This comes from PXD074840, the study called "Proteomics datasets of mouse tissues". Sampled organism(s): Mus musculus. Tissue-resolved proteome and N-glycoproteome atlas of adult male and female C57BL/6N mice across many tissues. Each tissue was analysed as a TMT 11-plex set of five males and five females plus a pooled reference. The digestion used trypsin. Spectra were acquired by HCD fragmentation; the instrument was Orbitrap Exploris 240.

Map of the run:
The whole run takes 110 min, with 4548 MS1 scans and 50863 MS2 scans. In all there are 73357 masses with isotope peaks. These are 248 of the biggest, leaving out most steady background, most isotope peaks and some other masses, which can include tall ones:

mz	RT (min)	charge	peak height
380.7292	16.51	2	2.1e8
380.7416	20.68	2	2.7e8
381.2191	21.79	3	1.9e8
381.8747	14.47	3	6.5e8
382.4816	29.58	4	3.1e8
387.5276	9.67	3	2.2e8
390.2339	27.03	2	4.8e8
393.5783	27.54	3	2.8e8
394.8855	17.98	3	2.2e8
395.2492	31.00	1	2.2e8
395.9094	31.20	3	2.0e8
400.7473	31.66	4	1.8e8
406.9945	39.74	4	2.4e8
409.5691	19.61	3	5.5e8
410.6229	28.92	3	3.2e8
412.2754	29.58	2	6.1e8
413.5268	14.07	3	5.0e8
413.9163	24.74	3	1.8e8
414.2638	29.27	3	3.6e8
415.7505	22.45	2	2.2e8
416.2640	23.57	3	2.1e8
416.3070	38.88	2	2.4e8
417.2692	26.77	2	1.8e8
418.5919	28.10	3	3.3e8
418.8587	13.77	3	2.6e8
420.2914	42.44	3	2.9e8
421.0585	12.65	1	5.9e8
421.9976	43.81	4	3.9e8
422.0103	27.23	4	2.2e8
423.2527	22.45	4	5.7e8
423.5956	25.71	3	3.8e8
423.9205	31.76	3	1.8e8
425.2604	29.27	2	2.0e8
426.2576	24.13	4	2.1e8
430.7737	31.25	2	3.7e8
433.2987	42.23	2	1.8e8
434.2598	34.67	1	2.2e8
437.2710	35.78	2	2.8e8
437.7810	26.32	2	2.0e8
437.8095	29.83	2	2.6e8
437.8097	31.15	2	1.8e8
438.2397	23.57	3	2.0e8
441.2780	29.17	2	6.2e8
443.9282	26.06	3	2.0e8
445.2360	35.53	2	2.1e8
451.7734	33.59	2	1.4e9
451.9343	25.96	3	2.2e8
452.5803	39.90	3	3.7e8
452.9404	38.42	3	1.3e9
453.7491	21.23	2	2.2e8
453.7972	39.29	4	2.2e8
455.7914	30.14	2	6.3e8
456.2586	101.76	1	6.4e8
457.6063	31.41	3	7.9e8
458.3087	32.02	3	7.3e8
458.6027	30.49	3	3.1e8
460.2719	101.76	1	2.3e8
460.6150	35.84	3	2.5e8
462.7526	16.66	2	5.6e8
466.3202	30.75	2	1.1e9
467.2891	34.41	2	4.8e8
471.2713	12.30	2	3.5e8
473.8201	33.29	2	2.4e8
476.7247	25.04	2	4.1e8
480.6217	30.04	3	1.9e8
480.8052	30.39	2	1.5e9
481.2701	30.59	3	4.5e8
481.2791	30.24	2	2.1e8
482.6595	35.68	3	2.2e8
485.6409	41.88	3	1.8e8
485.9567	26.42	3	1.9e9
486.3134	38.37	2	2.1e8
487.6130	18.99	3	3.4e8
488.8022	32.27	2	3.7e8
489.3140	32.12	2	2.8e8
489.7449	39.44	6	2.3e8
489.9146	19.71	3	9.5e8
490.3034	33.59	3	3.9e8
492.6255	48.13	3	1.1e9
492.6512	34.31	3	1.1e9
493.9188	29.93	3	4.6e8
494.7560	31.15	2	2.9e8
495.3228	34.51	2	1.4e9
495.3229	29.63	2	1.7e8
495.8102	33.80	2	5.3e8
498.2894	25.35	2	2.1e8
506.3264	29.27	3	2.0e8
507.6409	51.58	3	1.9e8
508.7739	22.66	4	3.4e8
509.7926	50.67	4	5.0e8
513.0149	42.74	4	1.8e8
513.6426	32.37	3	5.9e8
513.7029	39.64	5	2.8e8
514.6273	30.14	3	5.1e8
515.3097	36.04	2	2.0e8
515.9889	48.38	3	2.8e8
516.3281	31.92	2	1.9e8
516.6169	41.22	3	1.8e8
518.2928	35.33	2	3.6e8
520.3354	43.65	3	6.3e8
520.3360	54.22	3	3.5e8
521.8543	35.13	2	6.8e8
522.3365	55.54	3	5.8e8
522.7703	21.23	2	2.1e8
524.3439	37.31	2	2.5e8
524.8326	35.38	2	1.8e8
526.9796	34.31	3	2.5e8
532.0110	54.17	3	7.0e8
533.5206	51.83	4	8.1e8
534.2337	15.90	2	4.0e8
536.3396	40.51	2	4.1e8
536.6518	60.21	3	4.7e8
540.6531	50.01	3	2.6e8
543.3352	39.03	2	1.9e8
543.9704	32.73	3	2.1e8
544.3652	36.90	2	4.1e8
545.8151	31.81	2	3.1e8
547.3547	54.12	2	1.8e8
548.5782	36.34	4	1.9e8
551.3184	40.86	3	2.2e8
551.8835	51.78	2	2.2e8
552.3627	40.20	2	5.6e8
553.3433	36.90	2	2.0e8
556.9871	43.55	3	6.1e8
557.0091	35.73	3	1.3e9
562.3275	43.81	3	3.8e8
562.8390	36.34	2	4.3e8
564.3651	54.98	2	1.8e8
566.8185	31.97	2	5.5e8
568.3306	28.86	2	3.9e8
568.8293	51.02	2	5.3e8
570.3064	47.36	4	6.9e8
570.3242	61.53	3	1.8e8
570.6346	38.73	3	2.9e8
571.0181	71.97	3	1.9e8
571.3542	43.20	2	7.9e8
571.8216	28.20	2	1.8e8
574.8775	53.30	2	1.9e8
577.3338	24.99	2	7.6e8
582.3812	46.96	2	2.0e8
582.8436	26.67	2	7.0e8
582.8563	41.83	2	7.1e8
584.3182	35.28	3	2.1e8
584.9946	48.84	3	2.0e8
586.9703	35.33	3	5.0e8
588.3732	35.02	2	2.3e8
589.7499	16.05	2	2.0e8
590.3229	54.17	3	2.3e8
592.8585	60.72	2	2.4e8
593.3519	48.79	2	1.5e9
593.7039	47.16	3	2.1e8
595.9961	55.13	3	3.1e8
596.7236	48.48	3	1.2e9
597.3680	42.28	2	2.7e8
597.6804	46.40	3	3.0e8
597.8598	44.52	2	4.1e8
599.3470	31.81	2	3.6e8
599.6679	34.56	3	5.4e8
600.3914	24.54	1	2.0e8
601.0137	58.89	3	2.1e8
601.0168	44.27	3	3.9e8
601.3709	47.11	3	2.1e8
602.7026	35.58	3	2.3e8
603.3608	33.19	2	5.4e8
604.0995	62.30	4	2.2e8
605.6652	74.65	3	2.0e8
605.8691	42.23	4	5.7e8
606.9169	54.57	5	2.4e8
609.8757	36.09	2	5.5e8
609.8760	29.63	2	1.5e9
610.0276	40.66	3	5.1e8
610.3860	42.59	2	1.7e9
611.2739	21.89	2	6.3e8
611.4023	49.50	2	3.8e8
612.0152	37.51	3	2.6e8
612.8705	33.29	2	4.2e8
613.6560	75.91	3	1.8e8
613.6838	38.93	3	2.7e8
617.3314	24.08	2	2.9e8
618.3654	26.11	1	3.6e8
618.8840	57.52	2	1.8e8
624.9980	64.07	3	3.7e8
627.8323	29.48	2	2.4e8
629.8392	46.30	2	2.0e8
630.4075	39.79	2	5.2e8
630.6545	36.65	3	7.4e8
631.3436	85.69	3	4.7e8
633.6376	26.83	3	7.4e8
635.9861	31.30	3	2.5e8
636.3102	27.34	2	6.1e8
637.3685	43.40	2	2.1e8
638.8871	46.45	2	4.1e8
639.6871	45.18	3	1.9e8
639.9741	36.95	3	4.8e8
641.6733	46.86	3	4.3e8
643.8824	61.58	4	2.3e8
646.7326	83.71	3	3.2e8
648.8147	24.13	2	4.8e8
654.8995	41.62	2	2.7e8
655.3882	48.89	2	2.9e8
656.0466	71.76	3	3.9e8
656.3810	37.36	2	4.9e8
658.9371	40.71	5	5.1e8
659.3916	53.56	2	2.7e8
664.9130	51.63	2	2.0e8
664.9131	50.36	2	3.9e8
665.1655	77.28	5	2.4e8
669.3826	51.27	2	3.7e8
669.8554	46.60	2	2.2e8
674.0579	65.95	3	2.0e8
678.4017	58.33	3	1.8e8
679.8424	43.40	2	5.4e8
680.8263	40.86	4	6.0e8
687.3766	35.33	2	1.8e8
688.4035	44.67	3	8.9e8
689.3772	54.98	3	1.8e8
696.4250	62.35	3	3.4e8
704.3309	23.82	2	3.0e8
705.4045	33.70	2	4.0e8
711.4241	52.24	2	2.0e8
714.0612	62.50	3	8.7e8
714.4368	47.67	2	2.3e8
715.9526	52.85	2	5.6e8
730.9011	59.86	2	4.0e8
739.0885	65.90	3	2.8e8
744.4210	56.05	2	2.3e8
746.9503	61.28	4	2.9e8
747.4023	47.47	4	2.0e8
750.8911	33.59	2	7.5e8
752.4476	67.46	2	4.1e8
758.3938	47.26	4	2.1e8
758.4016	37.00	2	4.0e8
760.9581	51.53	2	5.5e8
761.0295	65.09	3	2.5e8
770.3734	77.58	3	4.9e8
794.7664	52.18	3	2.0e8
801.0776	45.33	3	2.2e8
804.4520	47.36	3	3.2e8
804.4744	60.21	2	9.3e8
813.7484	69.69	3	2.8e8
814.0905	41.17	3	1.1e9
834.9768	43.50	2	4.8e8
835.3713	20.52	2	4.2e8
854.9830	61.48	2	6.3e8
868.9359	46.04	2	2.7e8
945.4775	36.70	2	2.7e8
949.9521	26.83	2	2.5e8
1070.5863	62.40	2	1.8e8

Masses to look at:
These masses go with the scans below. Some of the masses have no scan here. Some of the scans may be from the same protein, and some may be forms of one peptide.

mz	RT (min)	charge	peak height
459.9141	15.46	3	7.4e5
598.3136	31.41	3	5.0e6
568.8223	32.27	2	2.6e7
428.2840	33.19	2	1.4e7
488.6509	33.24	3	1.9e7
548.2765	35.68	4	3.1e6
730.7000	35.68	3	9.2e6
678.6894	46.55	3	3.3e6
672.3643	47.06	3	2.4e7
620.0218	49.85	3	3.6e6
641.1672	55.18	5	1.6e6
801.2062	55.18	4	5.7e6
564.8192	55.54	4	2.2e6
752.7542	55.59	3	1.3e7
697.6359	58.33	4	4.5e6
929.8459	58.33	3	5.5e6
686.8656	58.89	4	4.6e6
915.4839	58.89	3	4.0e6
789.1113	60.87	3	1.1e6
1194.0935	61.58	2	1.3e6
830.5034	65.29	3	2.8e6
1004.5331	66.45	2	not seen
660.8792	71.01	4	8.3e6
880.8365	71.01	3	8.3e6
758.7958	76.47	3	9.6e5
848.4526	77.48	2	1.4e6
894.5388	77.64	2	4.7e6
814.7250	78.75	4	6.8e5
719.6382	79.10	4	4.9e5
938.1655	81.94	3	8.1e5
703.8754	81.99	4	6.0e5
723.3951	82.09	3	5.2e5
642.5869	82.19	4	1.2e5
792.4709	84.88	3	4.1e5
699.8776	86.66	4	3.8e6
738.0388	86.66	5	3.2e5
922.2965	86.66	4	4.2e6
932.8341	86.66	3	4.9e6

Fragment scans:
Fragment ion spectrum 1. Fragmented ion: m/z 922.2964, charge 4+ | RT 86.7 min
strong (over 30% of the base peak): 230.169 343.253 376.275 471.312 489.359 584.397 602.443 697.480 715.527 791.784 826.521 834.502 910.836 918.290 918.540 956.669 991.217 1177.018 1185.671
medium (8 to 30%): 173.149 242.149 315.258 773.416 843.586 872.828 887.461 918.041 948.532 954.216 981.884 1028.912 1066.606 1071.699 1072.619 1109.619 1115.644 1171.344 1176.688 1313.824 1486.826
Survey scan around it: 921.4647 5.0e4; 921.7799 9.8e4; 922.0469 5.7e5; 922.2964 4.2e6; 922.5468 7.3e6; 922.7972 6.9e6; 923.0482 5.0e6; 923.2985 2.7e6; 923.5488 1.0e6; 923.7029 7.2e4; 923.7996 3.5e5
First choice: (tmt)-LQLLEPFDK(tmt)WDGK(tmt)DLEDLQILIK(tmt)
ID confidence: 0.99
Peak identities: y1+ 376.275 | y2+ 489.359 | y3+ 602.443 | y4+ 715.527 | y5+ 843.586 | y6+ 956.669 | y7+ 1071.699 | y9+ 1313.824 | y14++ 1072.619 | y15+++ 834.502 | y18+++ 954.216 | b1+ 343.253 | b2+ 471.312 | b3+ 584.397 | b4+ 697.480 | b5+ 826.521 | b8+ 1185.671 | b14+++ 791.784 | b17+++ 910.836 | b18+++ 948.532 | b19+++ 991.217 | b20+++ 1028.912 | b21+++ 1066.606 | y19-NH3++ 1486.826 | a1+ 315.258 | precursor-NH3++++ 918.041 | QL internal 242.149 | intact tag 230.169 | precursor-NH3++++ iso1 918.290 | precursor-NH3++++ iso2 918.540

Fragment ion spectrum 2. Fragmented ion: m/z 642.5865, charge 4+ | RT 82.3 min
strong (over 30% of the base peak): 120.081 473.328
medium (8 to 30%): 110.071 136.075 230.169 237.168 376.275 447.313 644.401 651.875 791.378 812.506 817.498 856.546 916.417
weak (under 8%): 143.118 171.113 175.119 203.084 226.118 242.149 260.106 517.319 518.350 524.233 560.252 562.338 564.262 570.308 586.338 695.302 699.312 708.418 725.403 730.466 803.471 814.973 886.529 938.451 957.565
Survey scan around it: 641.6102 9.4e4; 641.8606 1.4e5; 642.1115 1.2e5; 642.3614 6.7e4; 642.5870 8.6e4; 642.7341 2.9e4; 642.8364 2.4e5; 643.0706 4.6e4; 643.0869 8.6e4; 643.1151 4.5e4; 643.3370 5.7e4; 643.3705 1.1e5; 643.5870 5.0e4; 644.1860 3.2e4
First choice: VAMQDATAQMAMLQFISSGLPK(tmt)
ID confidence: 0.90
Peak identities: y1+ 376.275 | y2+ 473.328 | y2++ 237.168 | y5+ 730.466 | y6+ 817.498 | b2+ 171.113 | b9+ 916.417 | b7-H2O+ 699.312 | a2+ 143.118 | AM internal 203.084 | LQ internal 242.149 | MQ internal 260.106 | imm. F 120.081 | intact tag 230.169

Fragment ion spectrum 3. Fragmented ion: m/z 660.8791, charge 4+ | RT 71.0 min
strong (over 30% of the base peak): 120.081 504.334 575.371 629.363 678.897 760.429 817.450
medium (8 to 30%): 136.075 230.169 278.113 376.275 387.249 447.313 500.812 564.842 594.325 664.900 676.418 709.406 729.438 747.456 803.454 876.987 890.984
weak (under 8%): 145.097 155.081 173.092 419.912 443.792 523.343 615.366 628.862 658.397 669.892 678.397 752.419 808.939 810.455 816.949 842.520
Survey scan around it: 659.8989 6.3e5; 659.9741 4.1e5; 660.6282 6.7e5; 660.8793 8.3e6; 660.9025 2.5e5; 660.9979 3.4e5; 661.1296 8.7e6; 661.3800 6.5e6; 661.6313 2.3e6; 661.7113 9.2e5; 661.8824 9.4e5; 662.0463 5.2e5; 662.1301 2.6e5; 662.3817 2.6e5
First choice: (tmt)-AK(tmt)DINQEVYNFLATAGAK(tmt)
ID confidence: 0.99
Peak identities: y1+ 376.275 | y2+ 447.313 | y3+ 504.334 | y4+ 575.371 | y5+ 676.418 | y6+ 747.456 | b3++ 387.249 | b4++ 443.792 | b5++ 500.812 | b6++ 564.842 | b7++ 629.363 | b8++ 678.897 | b9++ 760.429 | b10++ 817.450 | b11++ 890.984 | y6-H2O+ 729.438 | b8-H2O++ 669.892 | b10-NH3++ 808.939 | AT-CO internal 145.097 | AT-H2O internal 155.081 | AT internal 173.092 | YN internal 278.113 | imm. F 120.081 | imm. Y 136.075 | intact tag 230.169

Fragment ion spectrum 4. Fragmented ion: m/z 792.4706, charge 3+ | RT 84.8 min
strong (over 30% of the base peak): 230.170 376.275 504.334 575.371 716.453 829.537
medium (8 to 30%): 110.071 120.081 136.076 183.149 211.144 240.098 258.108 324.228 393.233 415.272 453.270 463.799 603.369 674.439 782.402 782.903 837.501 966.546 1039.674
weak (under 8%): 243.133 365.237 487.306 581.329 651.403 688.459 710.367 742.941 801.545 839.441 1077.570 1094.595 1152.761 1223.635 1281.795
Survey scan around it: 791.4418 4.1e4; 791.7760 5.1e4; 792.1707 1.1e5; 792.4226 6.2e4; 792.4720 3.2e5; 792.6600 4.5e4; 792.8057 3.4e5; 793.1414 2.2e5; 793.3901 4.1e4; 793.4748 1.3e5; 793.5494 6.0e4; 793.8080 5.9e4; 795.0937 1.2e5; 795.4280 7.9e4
First choice: (tmt)-YPLLLPLLEQEYVAQK(tmt)
ID confidence: 0.99
Peak identities: y1+ 376.275 | y2+ 504.334 | y3+ 575.371 | y4+ 674.439 | y5+ 837.501 | y6+ 966.546 | y7+ 1094.595 | y8+ 1223.635 | b1+ 393.233 | b3+ 603.369 | b4+ 716.453 | b5+ 829.537 | b7+ 1039.674 | b8+ 1152.761 | b9+ 1281.795 | y2-NH3+ 487.306 | y7-NH3+ 1077.570 | a1+ 365.237 | a4+ 688.459 | a5+ 801.545 | PL-CO internal 183.149 | PL internal 211.144 | EQ-H2O internal 240.098 | LE internal 243.133 | EQ internal 258.108 | PLL internal 324.228 | PLLE internal 453.270 | PLLEQ internal 581.329 | PLLEQE internal 710.367 | imm. Y 136.076 | intact tag 230.170

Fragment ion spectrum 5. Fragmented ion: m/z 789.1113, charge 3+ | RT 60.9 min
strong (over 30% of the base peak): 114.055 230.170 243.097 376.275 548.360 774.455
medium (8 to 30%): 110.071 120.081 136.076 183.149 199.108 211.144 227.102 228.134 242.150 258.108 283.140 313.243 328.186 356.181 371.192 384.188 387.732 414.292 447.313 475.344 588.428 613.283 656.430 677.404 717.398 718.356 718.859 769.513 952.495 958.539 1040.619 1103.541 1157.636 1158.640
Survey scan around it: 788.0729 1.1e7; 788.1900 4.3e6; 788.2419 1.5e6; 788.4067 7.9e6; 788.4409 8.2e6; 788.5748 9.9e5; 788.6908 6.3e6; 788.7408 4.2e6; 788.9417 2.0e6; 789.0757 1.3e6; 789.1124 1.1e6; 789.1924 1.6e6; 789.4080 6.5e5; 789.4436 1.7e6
First choice: K(tmt)QGLLPLTFADPSDYNK(tmt)
ID confidence: 0.65
Peak identities: y1+ 376.275 | y6+ 952.495 | b4+ 656.430 | b5+ 769.513 | imm. F 120.081 | imm. Y 136.076 | intact tag 230.170

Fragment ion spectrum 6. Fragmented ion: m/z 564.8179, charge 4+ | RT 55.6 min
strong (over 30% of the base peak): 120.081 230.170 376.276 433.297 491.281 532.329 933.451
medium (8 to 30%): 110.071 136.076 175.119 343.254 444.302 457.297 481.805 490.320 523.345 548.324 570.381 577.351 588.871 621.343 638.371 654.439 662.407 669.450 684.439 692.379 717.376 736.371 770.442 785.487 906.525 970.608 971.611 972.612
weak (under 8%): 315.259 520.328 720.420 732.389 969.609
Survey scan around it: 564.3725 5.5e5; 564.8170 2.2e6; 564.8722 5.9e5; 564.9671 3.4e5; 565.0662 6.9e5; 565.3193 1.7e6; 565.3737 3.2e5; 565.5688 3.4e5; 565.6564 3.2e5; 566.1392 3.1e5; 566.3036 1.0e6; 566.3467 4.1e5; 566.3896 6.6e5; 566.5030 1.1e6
First choice: (tmt)-FNPETDFLTGK(tmt)DGK(tmt)
ID confidence: 0.99
Peak identities: y1+ 376.276 | y2+ 433.297 | y3+ 548.324 | y5++ 481.805 | y6++ 532.329 | y7++ 588.871 | y8++ 662.407 | y10++ 770.442 | b2+ 491.281 | b4+ 717.376 | b6+ 933.451 | imm. F 120.081 | intact tag 230.170

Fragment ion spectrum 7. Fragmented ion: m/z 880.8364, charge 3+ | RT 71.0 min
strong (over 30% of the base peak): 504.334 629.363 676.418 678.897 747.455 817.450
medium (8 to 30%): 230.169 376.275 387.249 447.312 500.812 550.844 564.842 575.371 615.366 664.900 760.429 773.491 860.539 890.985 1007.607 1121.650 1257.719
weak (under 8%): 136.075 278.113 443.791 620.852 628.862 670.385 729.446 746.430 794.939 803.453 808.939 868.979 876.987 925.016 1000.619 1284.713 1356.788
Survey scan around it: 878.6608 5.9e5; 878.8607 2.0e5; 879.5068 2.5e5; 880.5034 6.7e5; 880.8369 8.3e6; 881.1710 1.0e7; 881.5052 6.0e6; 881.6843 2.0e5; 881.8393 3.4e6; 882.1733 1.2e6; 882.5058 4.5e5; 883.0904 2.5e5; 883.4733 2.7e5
Same neutral mass as scan 3, at another charge and at about the same time. The peaks in common include scan 3's b10++, b11++, y1+, y2+, y3+, y4+, y5+ and y6+.
First choice: (tmt)-AK(tmt)DINQEVYNFLATAGAK(tmt)
ID confidence: 0.99
Peak identities: y1+ 376.275 | y2+ 447.312 | y3+ 504.334 | y4+ 575.371 | y5+ 676.418 | y6+ 747.455 | y7+ 860.539 | y8+ 1007.607 | y9+ 1121.650 | y10+ 1284.713 | b3+ 773.491 | b3++ 387.249 | b4++ 443.791 | b5+ 1000.619 | b5++ 500.812 | b6++ 564.842 | b7+ 1257.719 | b7++ 629.363 | b8+ 1356.788 | b8++ 678.897 | b9++ 760.429 | b10++ 817.450 | b11++ 890.985 | y6-H2O+ 729.446 | b7-NH3++ 620.852 | b8-NH3++ 670.385 | b10-NH3++ 808.939 | YN internal 278.113 | imm. Y 136.075 | intact tag 230.169

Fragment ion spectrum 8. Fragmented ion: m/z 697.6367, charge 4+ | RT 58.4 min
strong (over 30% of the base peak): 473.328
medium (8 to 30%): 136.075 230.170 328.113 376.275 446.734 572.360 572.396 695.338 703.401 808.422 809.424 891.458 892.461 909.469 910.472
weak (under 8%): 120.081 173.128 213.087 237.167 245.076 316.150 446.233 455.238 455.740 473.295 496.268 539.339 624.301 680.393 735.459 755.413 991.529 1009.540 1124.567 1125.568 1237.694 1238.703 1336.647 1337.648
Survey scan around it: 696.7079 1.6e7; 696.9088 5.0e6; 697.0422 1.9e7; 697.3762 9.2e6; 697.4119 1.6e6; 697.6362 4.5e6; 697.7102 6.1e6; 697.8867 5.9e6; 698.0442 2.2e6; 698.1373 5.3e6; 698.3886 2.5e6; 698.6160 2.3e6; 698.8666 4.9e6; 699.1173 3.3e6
First choice: (tmt)-ATAVMPDGQFK(tmt)DISLSEYK(tmt)
ID confidence: 0.90
Peak identities: y1+ 376.275 | y2+ 539.339 | y4+ 755.413 | b3+ 473.295 | b4+ 572.360 | b5+ 703.401 | DIS internal 316.150 | imm. F 120.081 | imm. Y 136.075 | intact tag 230.170

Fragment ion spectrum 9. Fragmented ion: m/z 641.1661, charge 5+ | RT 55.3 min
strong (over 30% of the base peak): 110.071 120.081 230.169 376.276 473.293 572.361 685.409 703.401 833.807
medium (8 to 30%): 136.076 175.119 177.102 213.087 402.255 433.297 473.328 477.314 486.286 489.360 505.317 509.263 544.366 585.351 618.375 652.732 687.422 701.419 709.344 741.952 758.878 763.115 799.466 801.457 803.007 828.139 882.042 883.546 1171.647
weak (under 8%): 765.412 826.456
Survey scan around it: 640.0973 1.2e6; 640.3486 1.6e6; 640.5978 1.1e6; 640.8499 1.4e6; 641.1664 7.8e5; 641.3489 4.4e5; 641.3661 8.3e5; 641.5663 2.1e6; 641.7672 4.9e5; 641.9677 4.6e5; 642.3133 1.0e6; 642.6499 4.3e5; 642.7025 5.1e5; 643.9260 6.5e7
Compared with scan 8, this peptide measures about 414.28 Da heavier. The peaks in common include that scan's b3+, b4+, b5+ and y1+.
First choice: (tmt)-ATAVMPDGQFK(tmt)DISLSEYK(tmt)GK(tmt)
ID confidence: 0.99
Peak identities: y1+ 376.276 | y2+ 433.297 | y4++ 477.314 | y6++ 585.351 | y8++ 685.409 | y9++ 741.952 | y10++ 799.466 | y12+++ 701.419 | y14+++ 763.115 | y15+++ 801.457 | y16+++ 833.807 | b2+ 402.255 | b3+ 473.293 | b4+ 572.361 | b5+ 703.401 | a4+ 544.366 | PD internal 213.087 | imm. F 120.081 | imm. Y 136.076 | intact tag 230.169

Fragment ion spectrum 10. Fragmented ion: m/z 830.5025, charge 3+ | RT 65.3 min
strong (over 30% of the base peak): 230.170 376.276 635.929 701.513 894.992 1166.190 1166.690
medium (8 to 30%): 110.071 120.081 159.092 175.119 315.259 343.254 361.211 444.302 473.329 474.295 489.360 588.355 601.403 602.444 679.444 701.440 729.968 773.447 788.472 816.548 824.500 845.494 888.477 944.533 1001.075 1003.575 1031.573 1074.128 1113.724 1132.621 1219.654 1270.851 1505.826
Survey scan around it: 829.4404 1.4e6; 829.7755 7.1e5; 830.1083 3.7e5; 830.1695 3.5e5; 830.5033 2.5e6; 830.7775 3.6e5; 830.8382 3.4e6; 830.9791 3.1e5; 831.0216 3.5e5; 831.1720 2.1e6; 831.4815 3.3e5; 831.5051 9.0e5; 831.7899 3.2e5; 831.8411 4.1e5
First choice: (tmt)-LTGSLSGWTSPK(tmt)DVILK(tmt)
ID confidence: 0.99
Peak identities: y1+ 376.276 | y2+ 489.360 | y3+ 602.444 | y4+ 701.513 | y7+ 1270.851 | y7++ 635.929 | y8++ 679.444 | y9++ 729.968 | y16++ 1074.128 | b1+ 343.254 | b2+ 444.302 | b4+ 588.355 | b5+ 701.440 | b6+ 788.472 | b7+ 845.494 | b8+ 1031.573 | b9+ 1132.621 | b10+ 1219.654 | b13++ 894.992 | b14++ 944.533 | b15++ 1001.075 | a1+ 315.259 | a3+ 473.329 | a8+ 1003.575 | precursor-H2O+++ 824.500 | imm. W 159.092 | intact tag 230.170

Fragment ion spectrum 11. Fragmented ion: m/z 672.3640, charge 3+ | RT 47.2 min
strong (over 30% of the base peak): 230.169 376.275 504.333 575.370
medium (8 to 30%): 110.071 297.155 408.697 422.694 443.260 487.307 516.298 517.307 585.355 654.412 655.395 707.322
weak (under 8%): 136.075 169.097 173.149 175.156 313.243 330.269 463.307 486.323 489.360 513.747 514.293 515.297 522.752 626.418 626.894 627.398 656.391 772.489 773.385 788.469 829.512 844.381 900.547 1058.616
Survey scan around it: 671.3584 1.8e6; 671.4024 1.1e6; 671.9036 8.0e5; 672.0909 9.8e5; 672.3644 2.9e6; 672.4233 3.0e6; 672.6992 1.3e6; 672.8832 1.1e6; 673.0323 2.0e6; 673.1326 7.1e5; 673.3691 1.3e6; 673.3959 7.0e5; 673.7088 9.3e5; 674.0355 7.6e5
First choice: (tmt)-C(cam)TTDHISAAGPWLK(tmt)
ID confidence: 0.99
Peak identities: y1+ 376.275 | y2+ 489.360 | y4+ 772.489 | y5+ 829.512 | y6+ 900.547 | y8+ 1058.616 | b4+ 707.322 | b5+ 844.381 | b5++ 422.694 | b7++ 522.752 | b7-H2O++ 513.747 | AAGP internal 297.155 | imm. H 110.071 | intact tag 230.169

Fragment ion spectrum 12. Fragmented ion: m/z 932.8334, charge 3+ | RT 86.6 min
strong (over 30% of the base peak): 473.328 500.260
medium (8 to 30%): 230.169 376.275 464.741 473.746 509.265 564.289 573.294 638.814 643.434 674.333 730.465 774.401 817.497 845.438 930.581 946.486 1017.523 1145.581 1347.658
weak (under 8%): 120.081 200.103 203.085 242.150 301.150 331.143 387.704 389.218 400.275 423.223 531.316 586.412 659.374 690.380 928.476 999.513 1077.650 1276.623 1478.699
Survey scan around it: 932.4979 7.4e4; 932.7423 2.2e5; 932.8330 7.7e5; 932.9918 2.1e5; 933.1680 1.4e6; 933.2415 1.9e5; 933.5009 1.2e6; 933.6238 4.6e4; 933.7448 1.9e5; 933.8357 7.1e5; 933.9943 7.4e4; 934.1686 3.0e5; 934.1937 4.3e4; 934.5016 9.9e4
Compared with scan 2, the neutral mass is about 229.16 Da heavier. The peaks in common include that scan's y1+, y2+, y5+ and y6+. Moved by the same mass: that scan's b2+ to 400.275, b9+ to 1145.581.
First choice: (tmt)-VAMQDATAQMAMLQFISSGLPK(tmt)
ID confidence: 0.99
Peak identities: y1+ 376.275 | y2+ 473.328 | y3+ 586.412 | y4+ 643.434 | y5+ 730.465 | y6+ 817.497 | y7+ 930.581 | y8+ 1077.650 | b2+ 400.275 | b3+ 531.316 | b4+ 659.374 | b5+ 774.401 | b6+ 845.438 | b7+ 946.486 | b8+ 1017.523 | b9+ 1145.581 | b10+ 1276.623 | b11+ 1347.658 | b12+ 1478.699 | b7-H2O+ 928.476 | b8-H2O+ 999.513 | AQ internal 200.103 | AM internal 203.085 | LQ internal 242.150 | TAQ internal 301.150 | AMQ internal 331.143 | LQF internal 389.218 | imm. F 120.081 | intact tag 230.169

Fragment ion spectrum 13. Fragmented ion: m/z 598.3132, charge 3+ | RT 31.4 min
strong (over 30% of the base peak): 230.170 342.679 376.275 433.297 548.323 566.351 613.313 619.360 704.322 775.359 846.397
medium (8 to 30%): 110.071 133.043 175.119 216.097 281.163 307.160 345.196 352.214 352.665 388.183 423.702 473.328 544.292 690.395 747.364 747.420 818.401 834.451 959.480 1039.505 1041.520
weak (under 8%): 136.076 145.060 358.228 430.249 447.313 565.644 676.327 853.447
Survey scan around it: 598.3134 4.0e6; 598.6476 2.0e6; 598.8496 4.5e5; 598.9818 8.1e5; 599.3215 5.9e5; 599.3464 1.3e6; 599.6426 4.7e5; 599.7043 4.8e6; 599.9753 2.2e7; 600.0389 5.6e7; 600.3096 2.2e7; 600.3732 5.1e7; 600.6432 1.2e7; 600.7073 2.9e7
First choice: (tmt)-AENC(cam)AALSGAAN(deam)GK(tmt)
ID confidence: 0.99
Peak identities: y1+ 376.275 | y2+ 433.297 | y3+ 548.323 | y4+ 619.360 | y5+ 690.395 | y6+ 747.420 | y7+ 834.451 | b2+ 430.249 | b3+ 544.292 | b4+ 704.322 | b5+ 775.359 | b6+ 846.397 | b7+ 959.480 | a4+ 676.327 | a5+ 747.364 | a6+ 818.401 | SG internal 145.060 | SGA internal 216.097 | imm. C(cam) 133.043 | intact tag 230.170

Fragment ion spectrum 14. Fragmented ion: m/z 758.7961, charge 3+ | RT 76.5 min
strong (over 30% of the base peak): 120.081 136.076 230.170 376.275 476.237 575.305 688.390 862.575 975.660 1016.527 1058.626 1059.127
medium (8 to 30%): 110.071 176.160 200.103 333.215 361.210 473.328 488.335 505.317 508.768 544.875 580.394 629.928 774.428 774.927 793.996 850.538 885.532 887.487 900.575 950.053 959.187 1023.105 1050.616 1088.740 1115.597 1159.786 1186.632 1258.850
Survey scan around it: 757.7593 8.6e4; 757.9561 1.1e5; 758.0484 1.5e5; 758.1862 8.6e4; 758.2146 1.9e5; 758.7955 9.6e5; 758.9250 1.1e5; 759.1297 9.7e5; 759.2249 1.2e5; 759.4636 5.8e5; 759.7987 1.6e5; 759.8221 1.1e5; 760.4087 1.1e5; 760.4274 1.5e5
First choice: (tmt)-MDVLAQEVALLK(tmt)EK(tmt)
ID confidence: 0.99
Peak identities: y1+ 376.275 | y2+ 505.317 | y3+ 862.575 | y4+ 975.660 | y4++ 488.335 | y5+ 1088.740 | y5++ 544.875 | y6+ 1159.786 | y6++ 580.394 | y7+ 1258.850 | y7++ 629.928 | y10++ 793.996 | y11++ 850.538 | b1+ 361.210 | b2+ 476.237 | b3+ 575.305 | b4+ 688.390 | b6+ 887.487 | b7+ 1016.527 | b8+ 1115.597 | b9+ 1186.632 | b12++ 885.532 | b13++ 950.053 | a1+ 333.215 | AQ internal 200.103 | intact tag 230.170

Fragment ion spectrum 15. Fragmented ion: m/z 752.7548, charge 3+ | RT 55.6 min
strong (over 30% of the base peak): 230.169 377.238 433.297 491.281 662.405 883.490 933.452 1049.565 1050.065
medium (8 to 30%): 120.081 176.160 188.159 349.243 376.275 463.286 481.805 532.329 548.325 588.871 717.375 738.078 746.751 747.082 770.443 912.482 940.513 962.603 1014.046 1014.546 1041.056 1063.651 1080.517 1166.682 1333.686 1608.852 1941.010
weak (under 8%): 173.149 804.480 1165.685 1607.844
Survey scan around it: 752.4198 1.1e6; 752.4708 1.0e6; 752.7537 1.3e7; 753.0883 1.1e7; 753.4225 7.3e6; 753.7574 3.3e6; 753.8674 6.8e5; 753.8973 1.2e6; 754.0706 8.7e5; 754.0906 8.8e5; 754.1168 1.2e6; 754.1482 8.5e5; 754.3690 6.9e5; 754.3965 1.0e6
The same neutral mass as scan 6, at another charge and at about the same time. Shared peaks include scan 6's y1+, y2+, y3+, y5++, y6++, y7++, y8++ and y10++.
First choice: (tmt)-FNPETDFLTGK(tmt)DGK(tmt)
ID confidence: 0.99
Peak identities: y1+ 376.275 | y2+ 433.297 | y3+ 548.325 | y5+ 962.603 | y5++ 481.805 | y6+ 1063.651 | y6++ 532.329 | y7++ 588.871 | y8++ 662.405 | y10++ 770.443 | y12++ 883.490 | y13++ 940.513 | b1+ 377.238 | b2+ 491.281 | b4+ 717.375 | b6+ 933.452 | b7+ 1080.517 | b12++ 912.482 | a1+ 349.243 | a2+ 463.286 | precursor-H2O+++ 746.751 | precursor-NH3+++ 747.082 | imm. F 120.081 | intact tag 230.169

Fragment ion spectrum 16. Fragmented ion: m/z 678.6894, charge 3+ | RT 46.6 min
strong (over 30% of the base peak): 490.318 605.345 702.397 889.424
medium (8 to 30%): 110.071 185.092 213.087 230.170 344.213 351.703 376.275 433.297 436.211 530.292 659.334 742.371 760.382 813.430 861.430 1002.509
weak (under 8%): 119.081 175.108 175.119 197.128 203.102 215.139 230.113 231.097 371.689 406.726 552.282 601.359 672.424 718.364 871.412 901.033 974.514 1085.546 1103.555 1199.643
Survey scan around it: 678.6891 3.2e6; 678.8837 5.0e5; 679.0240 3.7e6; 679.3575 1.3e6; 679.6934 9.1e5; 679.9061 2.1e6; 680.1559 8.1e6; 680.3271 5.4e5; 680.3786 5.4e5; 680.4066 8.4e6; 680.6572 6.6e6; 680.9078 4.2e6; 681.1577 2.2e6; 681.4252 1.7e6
First choice: (tmt)-NWETEITTQPDGGK(tmt)
ID confidence: 0.99
Peak identities: y1+ 376.275 | y2+ 433.297 | y3+ 490.318 | y4+ 605.345 | y5+ 702.397 | y5++ 351.703 | b1+ 344.213 | b2+ 530.292 | b3+ 659.334 | b4+ 760.382 | b5+ 889.424 | b6+ 1002.509 | b7+ 1103.555 | y6-NH3+ 813.430 | y6-H2O++ 406.726 | b4-H2O+ 742.371 | b5-H2O+ 871.412 | b7-H2O+ 1085.546 | a5+ 861.430 | a6+ 974.514 | TT-CO internal 175.108 | PD-CO internal 185.092 | IT-H2O internal 197.128 | TT internal 203.102 | PD internal 213.087 | IT internal 215.139 | TQ internal 230.113 | ET internal 231.097 | intact tag 230.170

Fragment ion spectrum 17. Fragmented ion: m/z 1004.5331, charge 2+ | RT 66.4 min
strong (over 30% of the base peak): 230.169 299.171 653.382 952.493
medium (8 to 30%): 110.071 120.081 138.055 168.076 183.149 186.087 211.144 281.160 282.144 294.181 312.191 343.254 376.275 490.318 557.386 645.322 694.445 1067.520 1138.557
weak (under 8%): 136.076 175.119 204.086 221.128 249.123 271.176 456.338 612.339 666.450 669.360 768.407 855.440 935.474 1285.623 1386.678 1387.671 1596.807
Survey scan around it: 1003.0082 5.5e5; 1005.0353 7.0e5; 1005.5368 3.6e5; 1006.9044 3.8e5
First choice: QGLLPLTFADPSDYNK(tmt)
ID confidence: 0.99
Peak identities: y1+ 376.275 | y2+ 490.318 | y3+ 653.382 | y4+ 768.407 | y5+ 855.440 | y6+ 952.493 | y7+ 1067.520 | y8+ 1138.557 | y9+ 1285.623 | y10+ 1386.678 | y12+ 1596.807 | b2+ 186.087 | b3+ 299.171 | y6-NH3+ 935.474 | b2-H2O+ 168.076 | b3-H2O+ 281.160 | b3-NH3+ 282.144 | a3+ 271.176 | LP-CO internal 183.149 | LP internal 211.144 | TF-CO internal 221.128 | TF internal 249.123 | PLT-H2O internal 294.181 | PLT internal 312.191 | PLTFAD internal 645.322 | imm. F 120.081 | imm. Y 136.076 | intact tag 230.169 | y10+ iso1 1387.671

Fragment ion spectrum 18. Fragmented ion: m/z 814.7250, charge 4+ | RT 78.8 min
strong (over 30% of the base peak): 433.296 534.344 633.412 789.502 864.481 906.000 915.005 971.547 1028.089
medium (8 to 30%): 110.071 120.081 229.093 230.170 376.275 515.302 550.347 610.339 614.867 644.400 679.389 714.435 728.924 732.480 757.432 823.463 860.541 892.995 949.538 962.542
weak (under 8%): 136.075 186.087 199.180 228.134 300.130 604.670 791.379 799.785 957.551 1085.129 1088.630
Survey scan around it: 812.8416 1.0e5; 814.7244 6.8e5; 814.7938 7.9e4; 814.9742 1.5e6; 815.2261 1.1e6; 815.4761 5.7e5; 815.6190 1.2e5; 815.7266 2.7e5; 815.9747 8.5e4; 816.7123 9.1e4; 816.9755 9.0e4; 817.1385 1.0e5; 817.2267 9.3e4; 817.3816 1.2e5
First choice: (tmt)-VADQVK(tmt)EEVGDVTILINNAGVVTGK(tmt)
ID confidence: 0.99
Peak identities: y1+ 376.275 | y2+ 433.296 | y3+ 534.344 | y4+ 633.412 | y5+ 732.480 | y6+ 789.502 | y7+ 860.541 | y9+ 1088.630 | y12++ 714.435 | b3+ 515.302 | b6++ 550.347 | b7++ 614.867 | b8++ 679.389 | b9++ 728.924 | b10++ 757.432 | b12++ 864.481 | b13++ 915.005 | b14++ 971.547 | b15++ 1028.089 | y8-NH3+ 957.551 | b13-H2O++ 906.000 | b14-H2O++ 962.542 | NA internal 186.087 | QV internal 228.134 | NN internal 229.093 | NNA internal 300.130 | intact tag 230.170

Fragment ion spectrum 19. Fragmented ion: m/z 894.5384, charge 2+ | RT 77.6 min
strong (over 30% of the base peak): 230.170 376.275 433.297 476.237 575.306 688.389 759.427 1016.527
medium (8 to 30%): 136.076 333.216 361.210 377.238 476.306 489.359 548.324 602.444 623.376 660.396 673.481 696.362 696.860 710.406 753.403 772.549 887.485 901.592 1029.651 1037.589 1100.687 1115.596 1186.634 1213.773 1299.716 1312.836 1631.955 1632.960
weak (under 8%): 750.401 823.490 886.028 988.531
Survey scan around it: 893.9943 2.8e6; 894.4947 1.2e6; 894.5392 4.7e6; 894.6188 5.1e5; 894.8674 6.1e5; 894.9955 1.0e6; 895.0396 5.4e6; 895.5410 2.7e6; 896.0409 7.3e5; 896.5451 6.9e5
Relative to scan 14, the neutral mass is about 486.30 Da lighter. The peaks in common include scan 14's b2+, b3+, b4+, b6+, b7+, b8+, b9+ and y1+. Moved by the same mass: that scan's y4+ to 489.359 (y2+ here), y5+ to 602.444 (y3+ here), y6+ to 673.481 (y4+ here), y7+ to 772.549 (y5+ here).
First choice: (tmt)-MDVLAQEVALLK(tmt)
ID confidence: 0.99
Peak identities: y1+ 376.275 | y2+ 489.359 | y3+ 602.444 | y4+ 673.481 | y5+ 772.549 | y6+ 901.592 | y7+ 1029.651 | y8+ 1100.687 | y9+ 1213.773 | y10+ 1312.836 | b1+ 361.210 | b2+ 476.237 | b3+ 575.306 | b4+ 688.389 | b5+ 759.427 | b6+ 887.485 | b7+ 1016.527 | b8+ 1115.596 | b9+ 1186.634 | b10+ 1299.716 | a1+ 333.216 | a4+ 660.396 | a7+ 988.531 | precursor-NH3++ 886.028 | intact tag 230.170

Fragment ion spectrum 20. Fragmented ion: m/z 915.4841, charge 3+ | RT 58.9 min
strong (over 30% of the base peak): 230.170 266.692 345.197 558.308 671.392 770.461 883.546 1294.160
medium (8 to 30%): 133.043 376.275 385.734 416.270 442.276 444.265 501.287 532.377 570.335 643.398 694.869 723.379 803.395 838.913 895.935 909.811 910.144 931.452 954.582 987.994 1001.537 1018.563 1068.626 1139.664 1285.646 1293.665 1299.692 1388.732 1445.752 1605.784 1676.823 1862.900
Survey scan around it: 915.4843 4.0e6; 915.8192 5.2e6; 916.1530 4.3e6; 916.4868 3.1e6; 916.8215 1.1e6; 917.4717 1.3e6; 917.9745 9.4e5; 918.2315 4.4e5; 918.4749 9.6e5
First choice: (tmt)-DVGGIVLANAC(cam)GPC(cam)IGQWDRK(tmt)
ID confidence: 0.99
Peak identities: y1+ 376.275 | y2+ 532.377 | y2++ 266.692 | y6+ 1018.563 | y9+ 1388.732 | y9++ 694.869 | y10+ 1445.752 | y10++ 723.379 | y11+ 1605.784 | y11++ 803.395 | y12+ 1676.823 | y12++ 838.913 | y13++ 895.935 | y14++ 931.452 | y15++ 987.994 | b1+ 345.197 | b2+ 444.265 | b3+ 501.287 | b4+ 558.308 | b5+ 671.392 | b6+ 770.461 | b7+ 883.546 | b8+ 954.582 | b9+ 1068.626 | b10+ 1139.664 | b11+ 1299.692 | y6-NH3+ 1001.537 | a2+ 416.270 | a5+ 643.398 | precursor-NH3+++ 909.811 | imm. C(cam) 133.043 | intact tag 230.170 | precursor-NH3+++ iso1 910.144

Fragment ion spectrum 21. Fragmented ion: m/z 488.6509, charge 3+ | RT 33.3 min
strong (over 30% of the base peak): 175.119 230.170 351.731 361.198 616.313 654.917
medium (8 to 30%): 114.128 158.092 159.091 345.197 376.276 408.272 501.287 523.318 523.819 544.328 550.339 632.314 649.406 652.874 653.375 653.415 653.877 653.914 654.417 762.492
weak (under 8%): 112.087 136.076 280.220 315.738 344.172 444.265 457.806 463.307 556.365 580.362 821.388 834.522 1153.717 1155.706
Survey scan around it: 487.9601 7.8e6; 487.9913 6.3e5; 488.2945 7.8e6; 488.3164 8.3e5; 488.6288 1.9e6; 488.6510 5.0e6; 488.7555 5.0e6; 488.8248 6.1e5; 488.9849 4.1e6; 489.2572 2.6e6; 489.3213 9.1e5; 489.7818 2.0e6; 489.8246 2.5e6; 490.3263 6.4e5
First choice: (tmt)-K(tmt)DLVSSK(tmt)
ID confidence: 0.99
Peak identities: y1+ 376.276 | y2+ 463.307 | y3+ 550.339 | y4+ 649.406 | y5+ 762.492 | b2++ 351.731 | b3++ 408.272 | b4++ 457.806 | intact tag 230.170

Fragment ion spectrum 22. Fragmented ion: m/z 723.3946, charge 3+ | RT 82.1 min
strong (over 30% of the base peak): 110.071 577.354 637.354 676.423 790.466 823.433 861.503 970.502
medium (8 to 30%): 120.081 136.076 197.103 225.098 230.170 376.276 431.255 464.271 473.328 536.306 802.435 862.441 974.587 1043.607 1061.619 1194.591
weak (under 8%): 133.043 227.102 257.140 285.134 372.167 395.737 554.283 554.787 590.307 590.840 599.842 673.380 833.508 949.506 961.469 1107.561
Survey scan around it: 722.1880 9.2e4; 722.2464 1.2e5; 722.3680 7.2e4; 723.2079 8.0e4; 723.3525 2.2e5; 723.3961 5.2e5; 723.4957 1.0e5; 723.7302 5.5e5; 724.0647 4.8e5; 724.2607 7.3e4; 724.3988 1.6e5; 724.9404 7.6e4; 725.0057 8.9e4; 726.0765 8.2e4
First choice: (tmt)-SFLVNAISHFWTC(cam)K(tmt)
ID confidence: 0.99
Peak identities: y1+ 376.276 | y2+ 536.306 | y3+ 637.354 | y4+ 823.433 | y5+ 970.502 | y6+ 1107.561 | y6++ 554.283 | y7+ 1194.591 | b2+ 464.271 | b3+ 577.354 | b4+ 676.423 | b5+ 790.466 | b6+ 861.503 | b7+ 974.587 | b8+ 1061.619 | b9++ 599.842 | b10++ 673.380 | b8-H2O+ 1043.607 | b9-H2O++ 590.840 | a6+ 833.508 | SH-CO internal 197.103 | SH internal 225.098 | HF-CO internal 257.140 | HF internal 285.134 | SHF internal 372.167 | imm. H 110.071 | imm. F 120.081 | imm. C(cam) 133.043 | intact tag 230.170 | y6++ iso1 554.787

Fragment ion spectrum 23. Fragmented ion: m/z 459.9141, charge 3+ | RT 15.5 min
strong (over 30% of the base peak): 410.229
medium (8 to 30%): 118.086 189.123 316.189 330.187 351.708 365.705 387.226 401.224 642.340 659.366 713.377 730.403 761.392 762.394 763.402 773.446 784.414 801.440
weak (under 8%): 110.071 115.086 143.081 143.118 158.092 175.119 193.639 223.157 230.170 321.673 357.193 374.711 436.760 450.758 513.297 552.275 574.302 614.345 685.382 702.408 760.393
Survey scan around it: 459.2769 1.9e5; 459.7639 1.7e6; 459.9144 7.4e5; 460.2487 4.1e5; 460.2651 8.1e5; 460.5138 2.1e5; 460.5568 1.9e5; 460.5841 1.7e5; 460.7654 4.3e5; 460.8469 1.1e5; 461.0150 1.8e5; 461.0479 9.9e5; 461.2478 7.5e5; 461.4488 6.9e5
First choice: (tmt)-TQDRDTLSGR
ID confidence: 0.90
Peak identities: y1+ 175.119 | b3+ 574.302 | b4+ 730.403 | b4++ 365.705 | y1-NH3+ 158.092 | b4-NH3+ 713.377 | b4-NH3++ 357.193 | a4+ 702.408 | intact tag 230.170

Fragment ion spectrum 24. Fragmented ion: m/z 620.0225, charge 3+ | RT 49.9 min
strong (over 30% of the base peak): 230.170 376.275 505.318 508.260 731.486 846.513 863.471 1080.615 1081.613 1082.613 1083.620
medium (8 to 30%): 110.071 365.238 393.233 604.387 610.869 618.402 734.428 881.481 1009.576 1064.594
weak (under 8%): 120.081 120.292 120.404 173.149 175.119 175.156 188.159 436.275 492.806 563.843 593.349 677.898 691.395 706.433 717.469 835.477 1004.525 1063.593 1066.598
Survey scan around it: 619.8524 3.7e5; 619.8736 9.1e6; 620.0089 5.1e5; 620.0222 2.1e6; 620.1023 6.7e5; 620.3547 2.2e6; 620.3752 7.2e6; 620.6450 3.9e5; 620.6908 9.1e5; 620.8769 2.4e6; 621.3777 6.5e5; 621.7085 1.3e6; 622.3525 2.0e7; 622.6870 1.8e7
First choice: (tmt)-SFLNTPDHLVEK(tmt)
ID confidence: 0.90
Peak identities: y1+ 376.275 | y2+ 505.318 | y3+ 604.387 | y4+ 717.469 | b4+ 691.395 | b7+ 1004.525 | a2+ 436.275 | imm. H 110.071 | imm. F 120.081 | intact tag 230.170

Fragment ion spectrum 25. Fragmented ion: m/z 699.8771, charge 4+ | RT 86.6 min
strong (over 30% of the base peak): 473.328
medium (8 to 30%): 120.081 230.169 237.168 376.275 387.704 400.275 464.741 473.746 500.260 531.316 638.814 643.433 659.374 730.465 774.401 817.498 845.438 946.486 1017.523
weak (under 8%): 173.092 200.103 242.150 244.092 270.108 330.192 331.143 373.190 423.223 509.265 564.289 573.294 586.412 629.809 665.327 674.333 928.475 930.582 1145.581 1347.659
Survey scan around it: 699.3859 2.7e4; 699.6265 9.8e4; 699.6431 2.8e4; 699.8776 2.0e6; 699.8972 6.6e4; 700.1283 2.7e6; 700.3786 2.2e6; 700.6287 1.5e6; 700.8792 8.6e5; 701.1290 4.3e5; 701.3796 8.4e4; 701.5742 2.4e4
Same neutral mass as scan 12, at another charge and at about the same time. The peaks in common include that scan's b11+, y1+, y2+, y3+, y4+, y5+, y6+ and y7+.
First choice: (tmt)-VAMQDATAQMAMLQFISSGLPK(tmt)
ID confidence: 0.99
Peak identities: y1+ 376.275 | y2+ 473.328 | y2++ 237.168 | y3+ 586.412 | y4+ 643.433 | y5+ 730.465 | y6+ 817.498 | y7+ 930.582 | b2+ 400.275 | b3+ 531.316 | b4+ 659.374 | b5+ 774.401 | b6+ 845.438 | b7+ 946.486 | b8+ 1017.523 | b9+ 1145.581 | b11+ 1347.659 | b7-H2O+ 928.475 | AT internal 173.092 | AQ internal 200.103 | LQ internal 242.150 | QD internal 244.092 | AMQ internal 331.143 | MLQ internal 373.190 | imm. F 120.081 | intact tag 230.169

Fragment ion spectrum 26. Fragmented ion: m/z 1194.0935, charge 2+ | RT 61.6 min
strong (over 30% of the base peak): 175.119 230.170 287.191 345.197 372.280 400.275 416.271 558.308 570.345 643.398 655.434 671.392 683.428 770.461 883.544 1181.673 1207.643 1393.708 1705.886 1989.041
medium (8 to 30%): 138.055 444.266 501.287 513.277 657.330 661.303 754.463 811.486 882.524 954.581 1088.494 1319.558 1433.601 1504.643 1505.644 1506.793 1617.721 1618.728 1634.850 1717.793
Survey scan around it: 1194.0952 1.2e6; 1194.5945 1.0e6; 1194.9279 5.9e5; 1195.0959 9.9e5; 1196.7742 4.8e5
Relative to scan 20, the neutral mass is about 357.26 Da lighter. Shared peaks include that scan's b1+, b2+, b3+, b4+, b5+, b6+, b7+ and b8+. Moved by the same mass: scan 20's y2+ to 175.119 (y1+ here), y6+ to 661.303 (y5+ here), y10+ to 1088.494 (y9+ here), y12+ to 1319.558 (y11+ here).
First choice: (tmt)-DVGGIVLANAC(cam)GPC(cam)IGQWDR
ID confidence: 0.99
Peak identities: y1+ 175.119 | y5+ 661.303 | y9+ 1088.494 | y11+ 1319.558 | y12+ 1433.601 | y13+ 1504.643 | y14+ 1617.721 | b1+ 345.197 | b2+ 444.266 | b3+ 501.287 | b4+ 558.308 | b5+ 671.392 | b6+ 770.461 | b7+ 883.544 | b8+ 954.581 | a2+ 416.271 | a5+ 643.398 | intact tag 230.170 | y13+ iso1 1505.644 | y14+ iso1 1618.728

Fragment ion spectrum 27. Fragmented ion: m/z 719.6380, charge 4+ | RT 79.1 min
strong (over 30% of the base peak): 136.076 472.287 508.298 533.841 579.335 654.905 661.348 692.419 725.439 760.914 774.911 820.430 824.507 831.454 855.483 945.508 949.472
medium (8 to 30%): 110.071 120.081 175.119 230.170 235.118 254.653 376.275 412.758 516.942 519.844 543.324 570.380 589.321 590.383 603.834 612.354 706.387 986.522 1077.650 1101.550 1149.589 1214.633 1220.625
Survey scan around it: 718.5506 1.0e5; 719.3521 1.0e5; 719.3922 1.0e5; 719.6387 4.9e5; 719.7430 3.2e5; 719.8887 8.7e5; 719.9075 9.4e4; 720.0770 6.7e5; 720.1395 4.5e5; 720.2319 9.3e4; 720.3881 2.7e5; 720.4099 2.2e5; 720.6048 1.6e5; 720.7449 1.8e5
First choice: (tmt)-MLDEMK(tmt)DNLLLDMYLAPHVR
ID confidence: 0.99
Peak identities: y1+ 175.119 | y4+ 508.298 | y4++ 254.653 | y5+ 579.335 | y6+ 692.419 | y7+ 855.483 | y8+ 986.522 | y9+ 1101.550 | y10+ 1214.633 | b3+ 589.321 | b6++ 603.834 | b7++ 661.348 | b9++ 774.911 | b10++ 831.454 | b12++ 945.508 | PH internal 235.118 | imm. H 110.071 | imm. Y 136.076 | intact tag 230.170

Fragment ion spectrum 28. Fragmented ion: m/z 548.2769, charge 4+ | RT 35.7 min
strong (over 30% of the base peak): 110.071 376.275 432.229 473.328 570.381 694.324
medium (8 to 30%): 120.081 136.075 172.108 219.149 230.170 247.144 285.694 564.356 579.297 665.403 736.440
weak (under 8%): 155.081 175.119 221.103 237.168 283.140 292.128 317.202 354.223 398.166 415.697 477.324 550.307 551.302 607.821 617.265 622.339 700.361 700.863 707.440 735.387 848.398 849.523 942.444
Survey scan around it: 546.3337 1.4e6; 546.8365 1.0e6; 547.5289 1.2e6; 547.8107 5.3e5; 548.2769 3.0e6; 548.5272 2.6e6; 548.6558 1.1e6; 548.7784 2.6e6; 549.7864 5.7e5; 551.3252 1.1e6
First choice: (tmt)-SDFDPGQDTYQHPPK(tmt)
ID confidence: 0.99
Peak identities: y1+ 376.275 | y2+ 473.328 | y2++ 237.168 | y3+ 570.381 | y3++ 285.694 | y4+ 707.440 | y4++ 354.223 | y7++ 550.307 | y8++ 607.821 | y10++ 700.361 | b1+ 317.202 | b2+ 432.229 | b3+ 579.297 | b4+ 694.324 | b6+ 848.398 | a3+ 551.302 | PG internal 155.081 | PGQ internal 283.140 | YQ internal 292.128 | DPGQ internal 398.166 | imm. H 110.071 | imm. F 120.081 | imm. Y 136.075 | intact tag 230.170 | y10++ iso1 700.863

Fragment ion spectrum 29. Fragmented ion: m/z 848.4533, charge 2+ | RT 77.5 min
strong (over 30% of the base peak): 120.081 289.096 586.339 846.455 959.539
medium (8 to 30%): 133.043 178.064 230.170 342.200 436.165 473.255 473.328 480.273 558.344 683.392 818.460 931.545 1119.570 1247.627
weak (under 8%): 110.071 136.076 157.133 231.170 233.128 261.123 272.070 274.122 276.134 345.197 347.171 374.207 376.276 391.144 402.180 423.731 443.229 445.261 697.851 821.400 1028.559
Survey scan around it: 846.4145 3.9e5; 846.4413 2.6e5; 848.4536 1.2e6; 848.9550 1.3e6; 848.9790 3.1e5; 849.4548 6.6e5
First choice: (tmt)-DQLPYIC(cam)QFAIV
ID confidence: 0.99
Peak identities: y2+ 231.170 | b1+ 345.197 | b2+ 473.255 | b3+ 586.339 | b4+ 683.392 | b5+ 846.455 | b6+ 959.539 | b7+ 1119.570 | b8+ 1247.627 | a2+ 445.261 | a3+ 558.344 | a5+ 818.460 | a6+ 931.545 | PY-CO internal 233.128 | PY internal 261.123 | IC(cam) internal 274.122 | QF internal 276.134 | C(cam)Q internal 289.096 | QFA internal 347.171 | LPY internal 374.207 | IC(cam)Q internal 402.180 | C(cam)QF internal 436.165 | imm. F 120.081 | imm. C(cam) 133.043 | imm. Y 136.076 | intact tag 230.170

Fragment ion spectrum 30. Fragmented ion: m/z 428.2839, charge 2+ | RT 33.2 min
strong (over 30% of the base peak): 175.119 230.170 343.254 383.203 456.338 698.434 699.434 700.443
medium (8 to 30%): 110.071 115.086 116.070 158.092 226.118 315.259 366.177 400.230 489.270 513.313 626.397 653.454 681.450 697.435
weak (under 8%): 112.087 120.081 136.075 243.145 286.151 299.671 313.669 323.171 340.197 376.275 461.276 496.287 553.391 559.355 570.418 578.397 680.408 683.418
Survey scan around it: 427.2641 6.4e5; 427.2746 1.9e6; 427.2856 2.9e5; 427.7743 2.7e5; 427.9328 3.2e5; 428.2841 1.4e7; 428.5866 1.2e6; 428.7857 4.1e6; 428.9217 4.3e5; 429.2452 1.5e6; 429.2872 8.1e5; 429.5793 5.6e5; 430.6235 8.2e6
First choice: unknown

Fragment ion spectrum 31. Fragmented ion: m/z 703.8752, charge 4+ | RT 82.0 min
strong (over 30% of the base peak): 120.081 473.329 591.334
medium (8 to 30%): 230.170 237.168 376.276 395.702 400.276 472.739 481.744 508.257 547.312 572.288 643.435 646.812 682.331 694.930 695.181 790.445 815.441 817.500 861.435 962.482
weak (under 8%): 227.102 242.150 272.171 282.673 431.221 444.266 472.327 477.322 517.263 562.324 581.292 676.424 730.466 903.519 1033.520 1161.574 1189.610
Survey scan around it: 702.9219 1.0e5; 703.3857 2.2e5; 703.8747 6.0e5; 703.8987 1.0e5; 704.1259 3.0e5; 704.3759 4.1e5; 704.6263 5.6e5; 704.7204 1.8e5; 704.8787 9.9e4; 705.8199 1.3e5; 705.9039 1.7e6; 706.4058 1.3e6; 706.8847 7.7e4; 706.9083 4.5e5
Against scan 25, this peptide measures about 15.99 Da heavier. Recurring here: scan 25's b2+, y1+, y2+, y2++, y4+, y5+ and y6+. Shifted by that mass: that scan's b3+ to 547.312, b6+ to 861.435, b7+ to 962.482, b8+ to 1033.520, b9+ to 1161.574.
First choice: (tmt)-VAM(ox)QDATAQMAMLQFISSGLPK(tmt)
ID confidence: 0.99
Peak identities: y1+ 376.276 | y2+ 473.329 | y2++ 237.168 | y4+ 643.435 | y5+ 730.466 | y6+ 817.500 | b2+ 400.276 | b3+ 547.312 | b6+ 861.435 | b7+ 962.482 | b8+ 1033.520 | b9+ 1161.574 | LQ internal 242.150 | imm. F 120.081 | intact tag 230.170

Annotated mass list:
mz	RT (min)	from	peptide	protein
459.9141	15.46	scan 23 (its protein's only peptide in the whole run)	(tmt)-TQDRDTLSGR	Nccrp1 (rests on one peptide)
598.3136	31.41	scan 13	(tmt)-AENC(cam)AALSGAAN(deam)GK(tmt)	Clec3b
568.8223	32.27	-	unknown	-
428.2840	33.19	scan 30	unknown	-
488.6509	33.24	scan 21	(tmt)-K(tmt)DLVSSK(tmt)	Clec3b
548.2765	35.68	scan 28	(tmt)-SDFDPGQDTYQHPPK(tmt)	Aco2
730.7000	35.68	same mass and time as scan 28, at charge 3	(tmt)-SDFDPGQDTYQHPPK(tmt)	Aco2
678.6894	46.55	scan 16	(tmt)-NWETEITTQPDGGK(tmt)	Clec3b
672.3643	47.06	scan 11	(tmt)-C(cam)TTDHISAAGPWLK(tmt)	Aco2
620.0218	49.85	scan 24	(tmt)-SFLNTPDHLVEK(tmt)	Sdr16c6
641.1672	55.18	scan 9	(tmt)-ATAVMPDGQFK(tmt)DISLSEYK(tmt)GK(tmt)	Prdx1
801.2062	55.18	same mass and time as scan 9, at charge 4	(tmt)-ATAVMPDGQFK(tmt)DISLSEYK(tmt)GK(tmt)	Prdx1
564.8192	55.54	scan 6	(tmt)-FNPETDFLTGK(tmt)DGK(tmt)	Aco2
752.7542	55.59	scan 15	(tmt)-FNPETDFLTGK(tmt)DGK(tmt)	Aco2
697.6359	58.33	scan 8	(tmt)-ATAVMPDGQFK(tmt)DISLSEYK(tmt)	Prdx1
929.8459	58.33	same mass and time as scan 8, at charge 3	(tmt)-ATAVMPDGQFK(tmt)DISLSEYK(tmt)	Prdx1
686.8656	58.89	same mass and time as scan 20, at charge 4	(tmt)-DVGGIVLANAC(cam)GPC(cam)IGQWDRK(tmt)	Aco2
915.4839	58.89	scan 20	(tmt)-DVGGIVLANAC(cam)GPC(cam)IGQWDRK(tmt)	Aco2
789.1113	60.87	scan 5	K(tmt)QGLLPLTFADPSDYNK(tmt) (uncertain)	Aco2, if the peptide is right
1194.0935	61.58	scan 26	(tmt)-DVGGIVLANAC(cam)GPC(cam)IGQWDR	Aco2
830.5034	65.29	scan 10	(tmt)-LTGSLSGWTSPK(tmt)DVILK(tmt)	Aco2
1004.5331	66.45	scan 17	QGLLPLTFADPSDYNK(tmt)	Aco2
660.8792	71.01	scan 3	(tmt)-AK(tmt)DINQEVYNFLATAGAK(tmt)	Aco2
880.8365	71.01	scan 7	(tmt)-AK(tmt)DINQEVYNFLATAGAK(tmt)	Aco2
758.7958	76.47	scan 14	(tmt)-MDVLAQEVALLK(tmt)EK(tmt)	Clec3b
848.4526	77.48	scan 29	(tmt)-DQLPYIC(cam)QFAIV	Clec3b
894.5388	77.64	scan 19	(tmt)-MDVLAQEVALLK(tmt)	Clec3b
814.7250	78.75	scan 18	(tmt)-VADQVK(tmt)EEVGDVTILINNAGVVTGK(tmt)	Sdr16c6
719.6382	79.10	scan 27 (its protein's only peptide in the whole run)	(tmt)-MLDEMK(tmt)DNLLLDMYLAPHVR	Gps1 (rests on one peptide)
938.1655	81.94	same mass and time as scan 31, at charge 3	(tmt)-VAM(ox)QDATAQMAMLQFISSGLPK(tmt)	Aco2
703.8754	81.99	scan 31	(tmt)-VAM(ox)QDATAQMAMLQFISSGLPK(tmt)	Aco2
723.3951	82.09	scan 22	(tmt)-SFLVNAISHFWTC(cam)K(tmt)	Sdr16c6
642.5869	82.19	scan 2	VAMQDATAQMAMLQFISSGLPK(tmt)	Aco2
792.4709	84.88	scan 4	(tmt)-YPLLLPLLEQEYVAQK(tmt)	Sdr16c6
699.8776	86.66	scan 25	(tmt)-VAMQDATAQMAMLQFISSGLPK(tmt)	Aco2
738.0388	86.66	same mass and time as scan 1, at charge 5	(tmt)-LQLLEPFDK(tmt)WDGK(tmt)DLEDLQILIK(tmt)	Aco2
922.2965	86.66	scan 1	(tmt)-LQLLEPFDK(tmt)WDGK(tmt)DLEDLQILIK(tmt)	Aco2
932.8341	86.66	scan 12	(tmt)-VAMQDATAQMAMLQFISSGLPK(tmt)	Aco2

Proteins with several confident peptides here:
- Scans 1, 2, 3, 6, 7, 10, 11, 12, 15, 17, 20, 25, 26, 28 and 31: 10 peptides of Aconitate hydratase, mitochondrial (Aco2, Q99KI0). These scans cover residues 96-117, 143-160, 234-250, 438-458, 507-520, 535-549, 565-587, 592-605 and 702-717 of its 780 residues. Scan 5 may belong here too.
- Scans 4, 18, 22 and 24: 4 peptides of Short-chain dehydrogenase/reductase family 16C member 6 (Sdr16c6, Q05A13). These scans cover residues 104-154 and 234-249 of its 316 residues.
- Scans 8 and 9: 2 peptides of Peroxiredoxin-1 (Prdx1, P35700). These scans cover residues 17-37 of its 199 residues.
- Scans 13, 14, 16, 19, 21 and 29: 6 peptides of Tetranectin (Clec3b, P43025). These scans cover residues 36-42, 51-64, 156-183 and 191-202 of its 202 residues.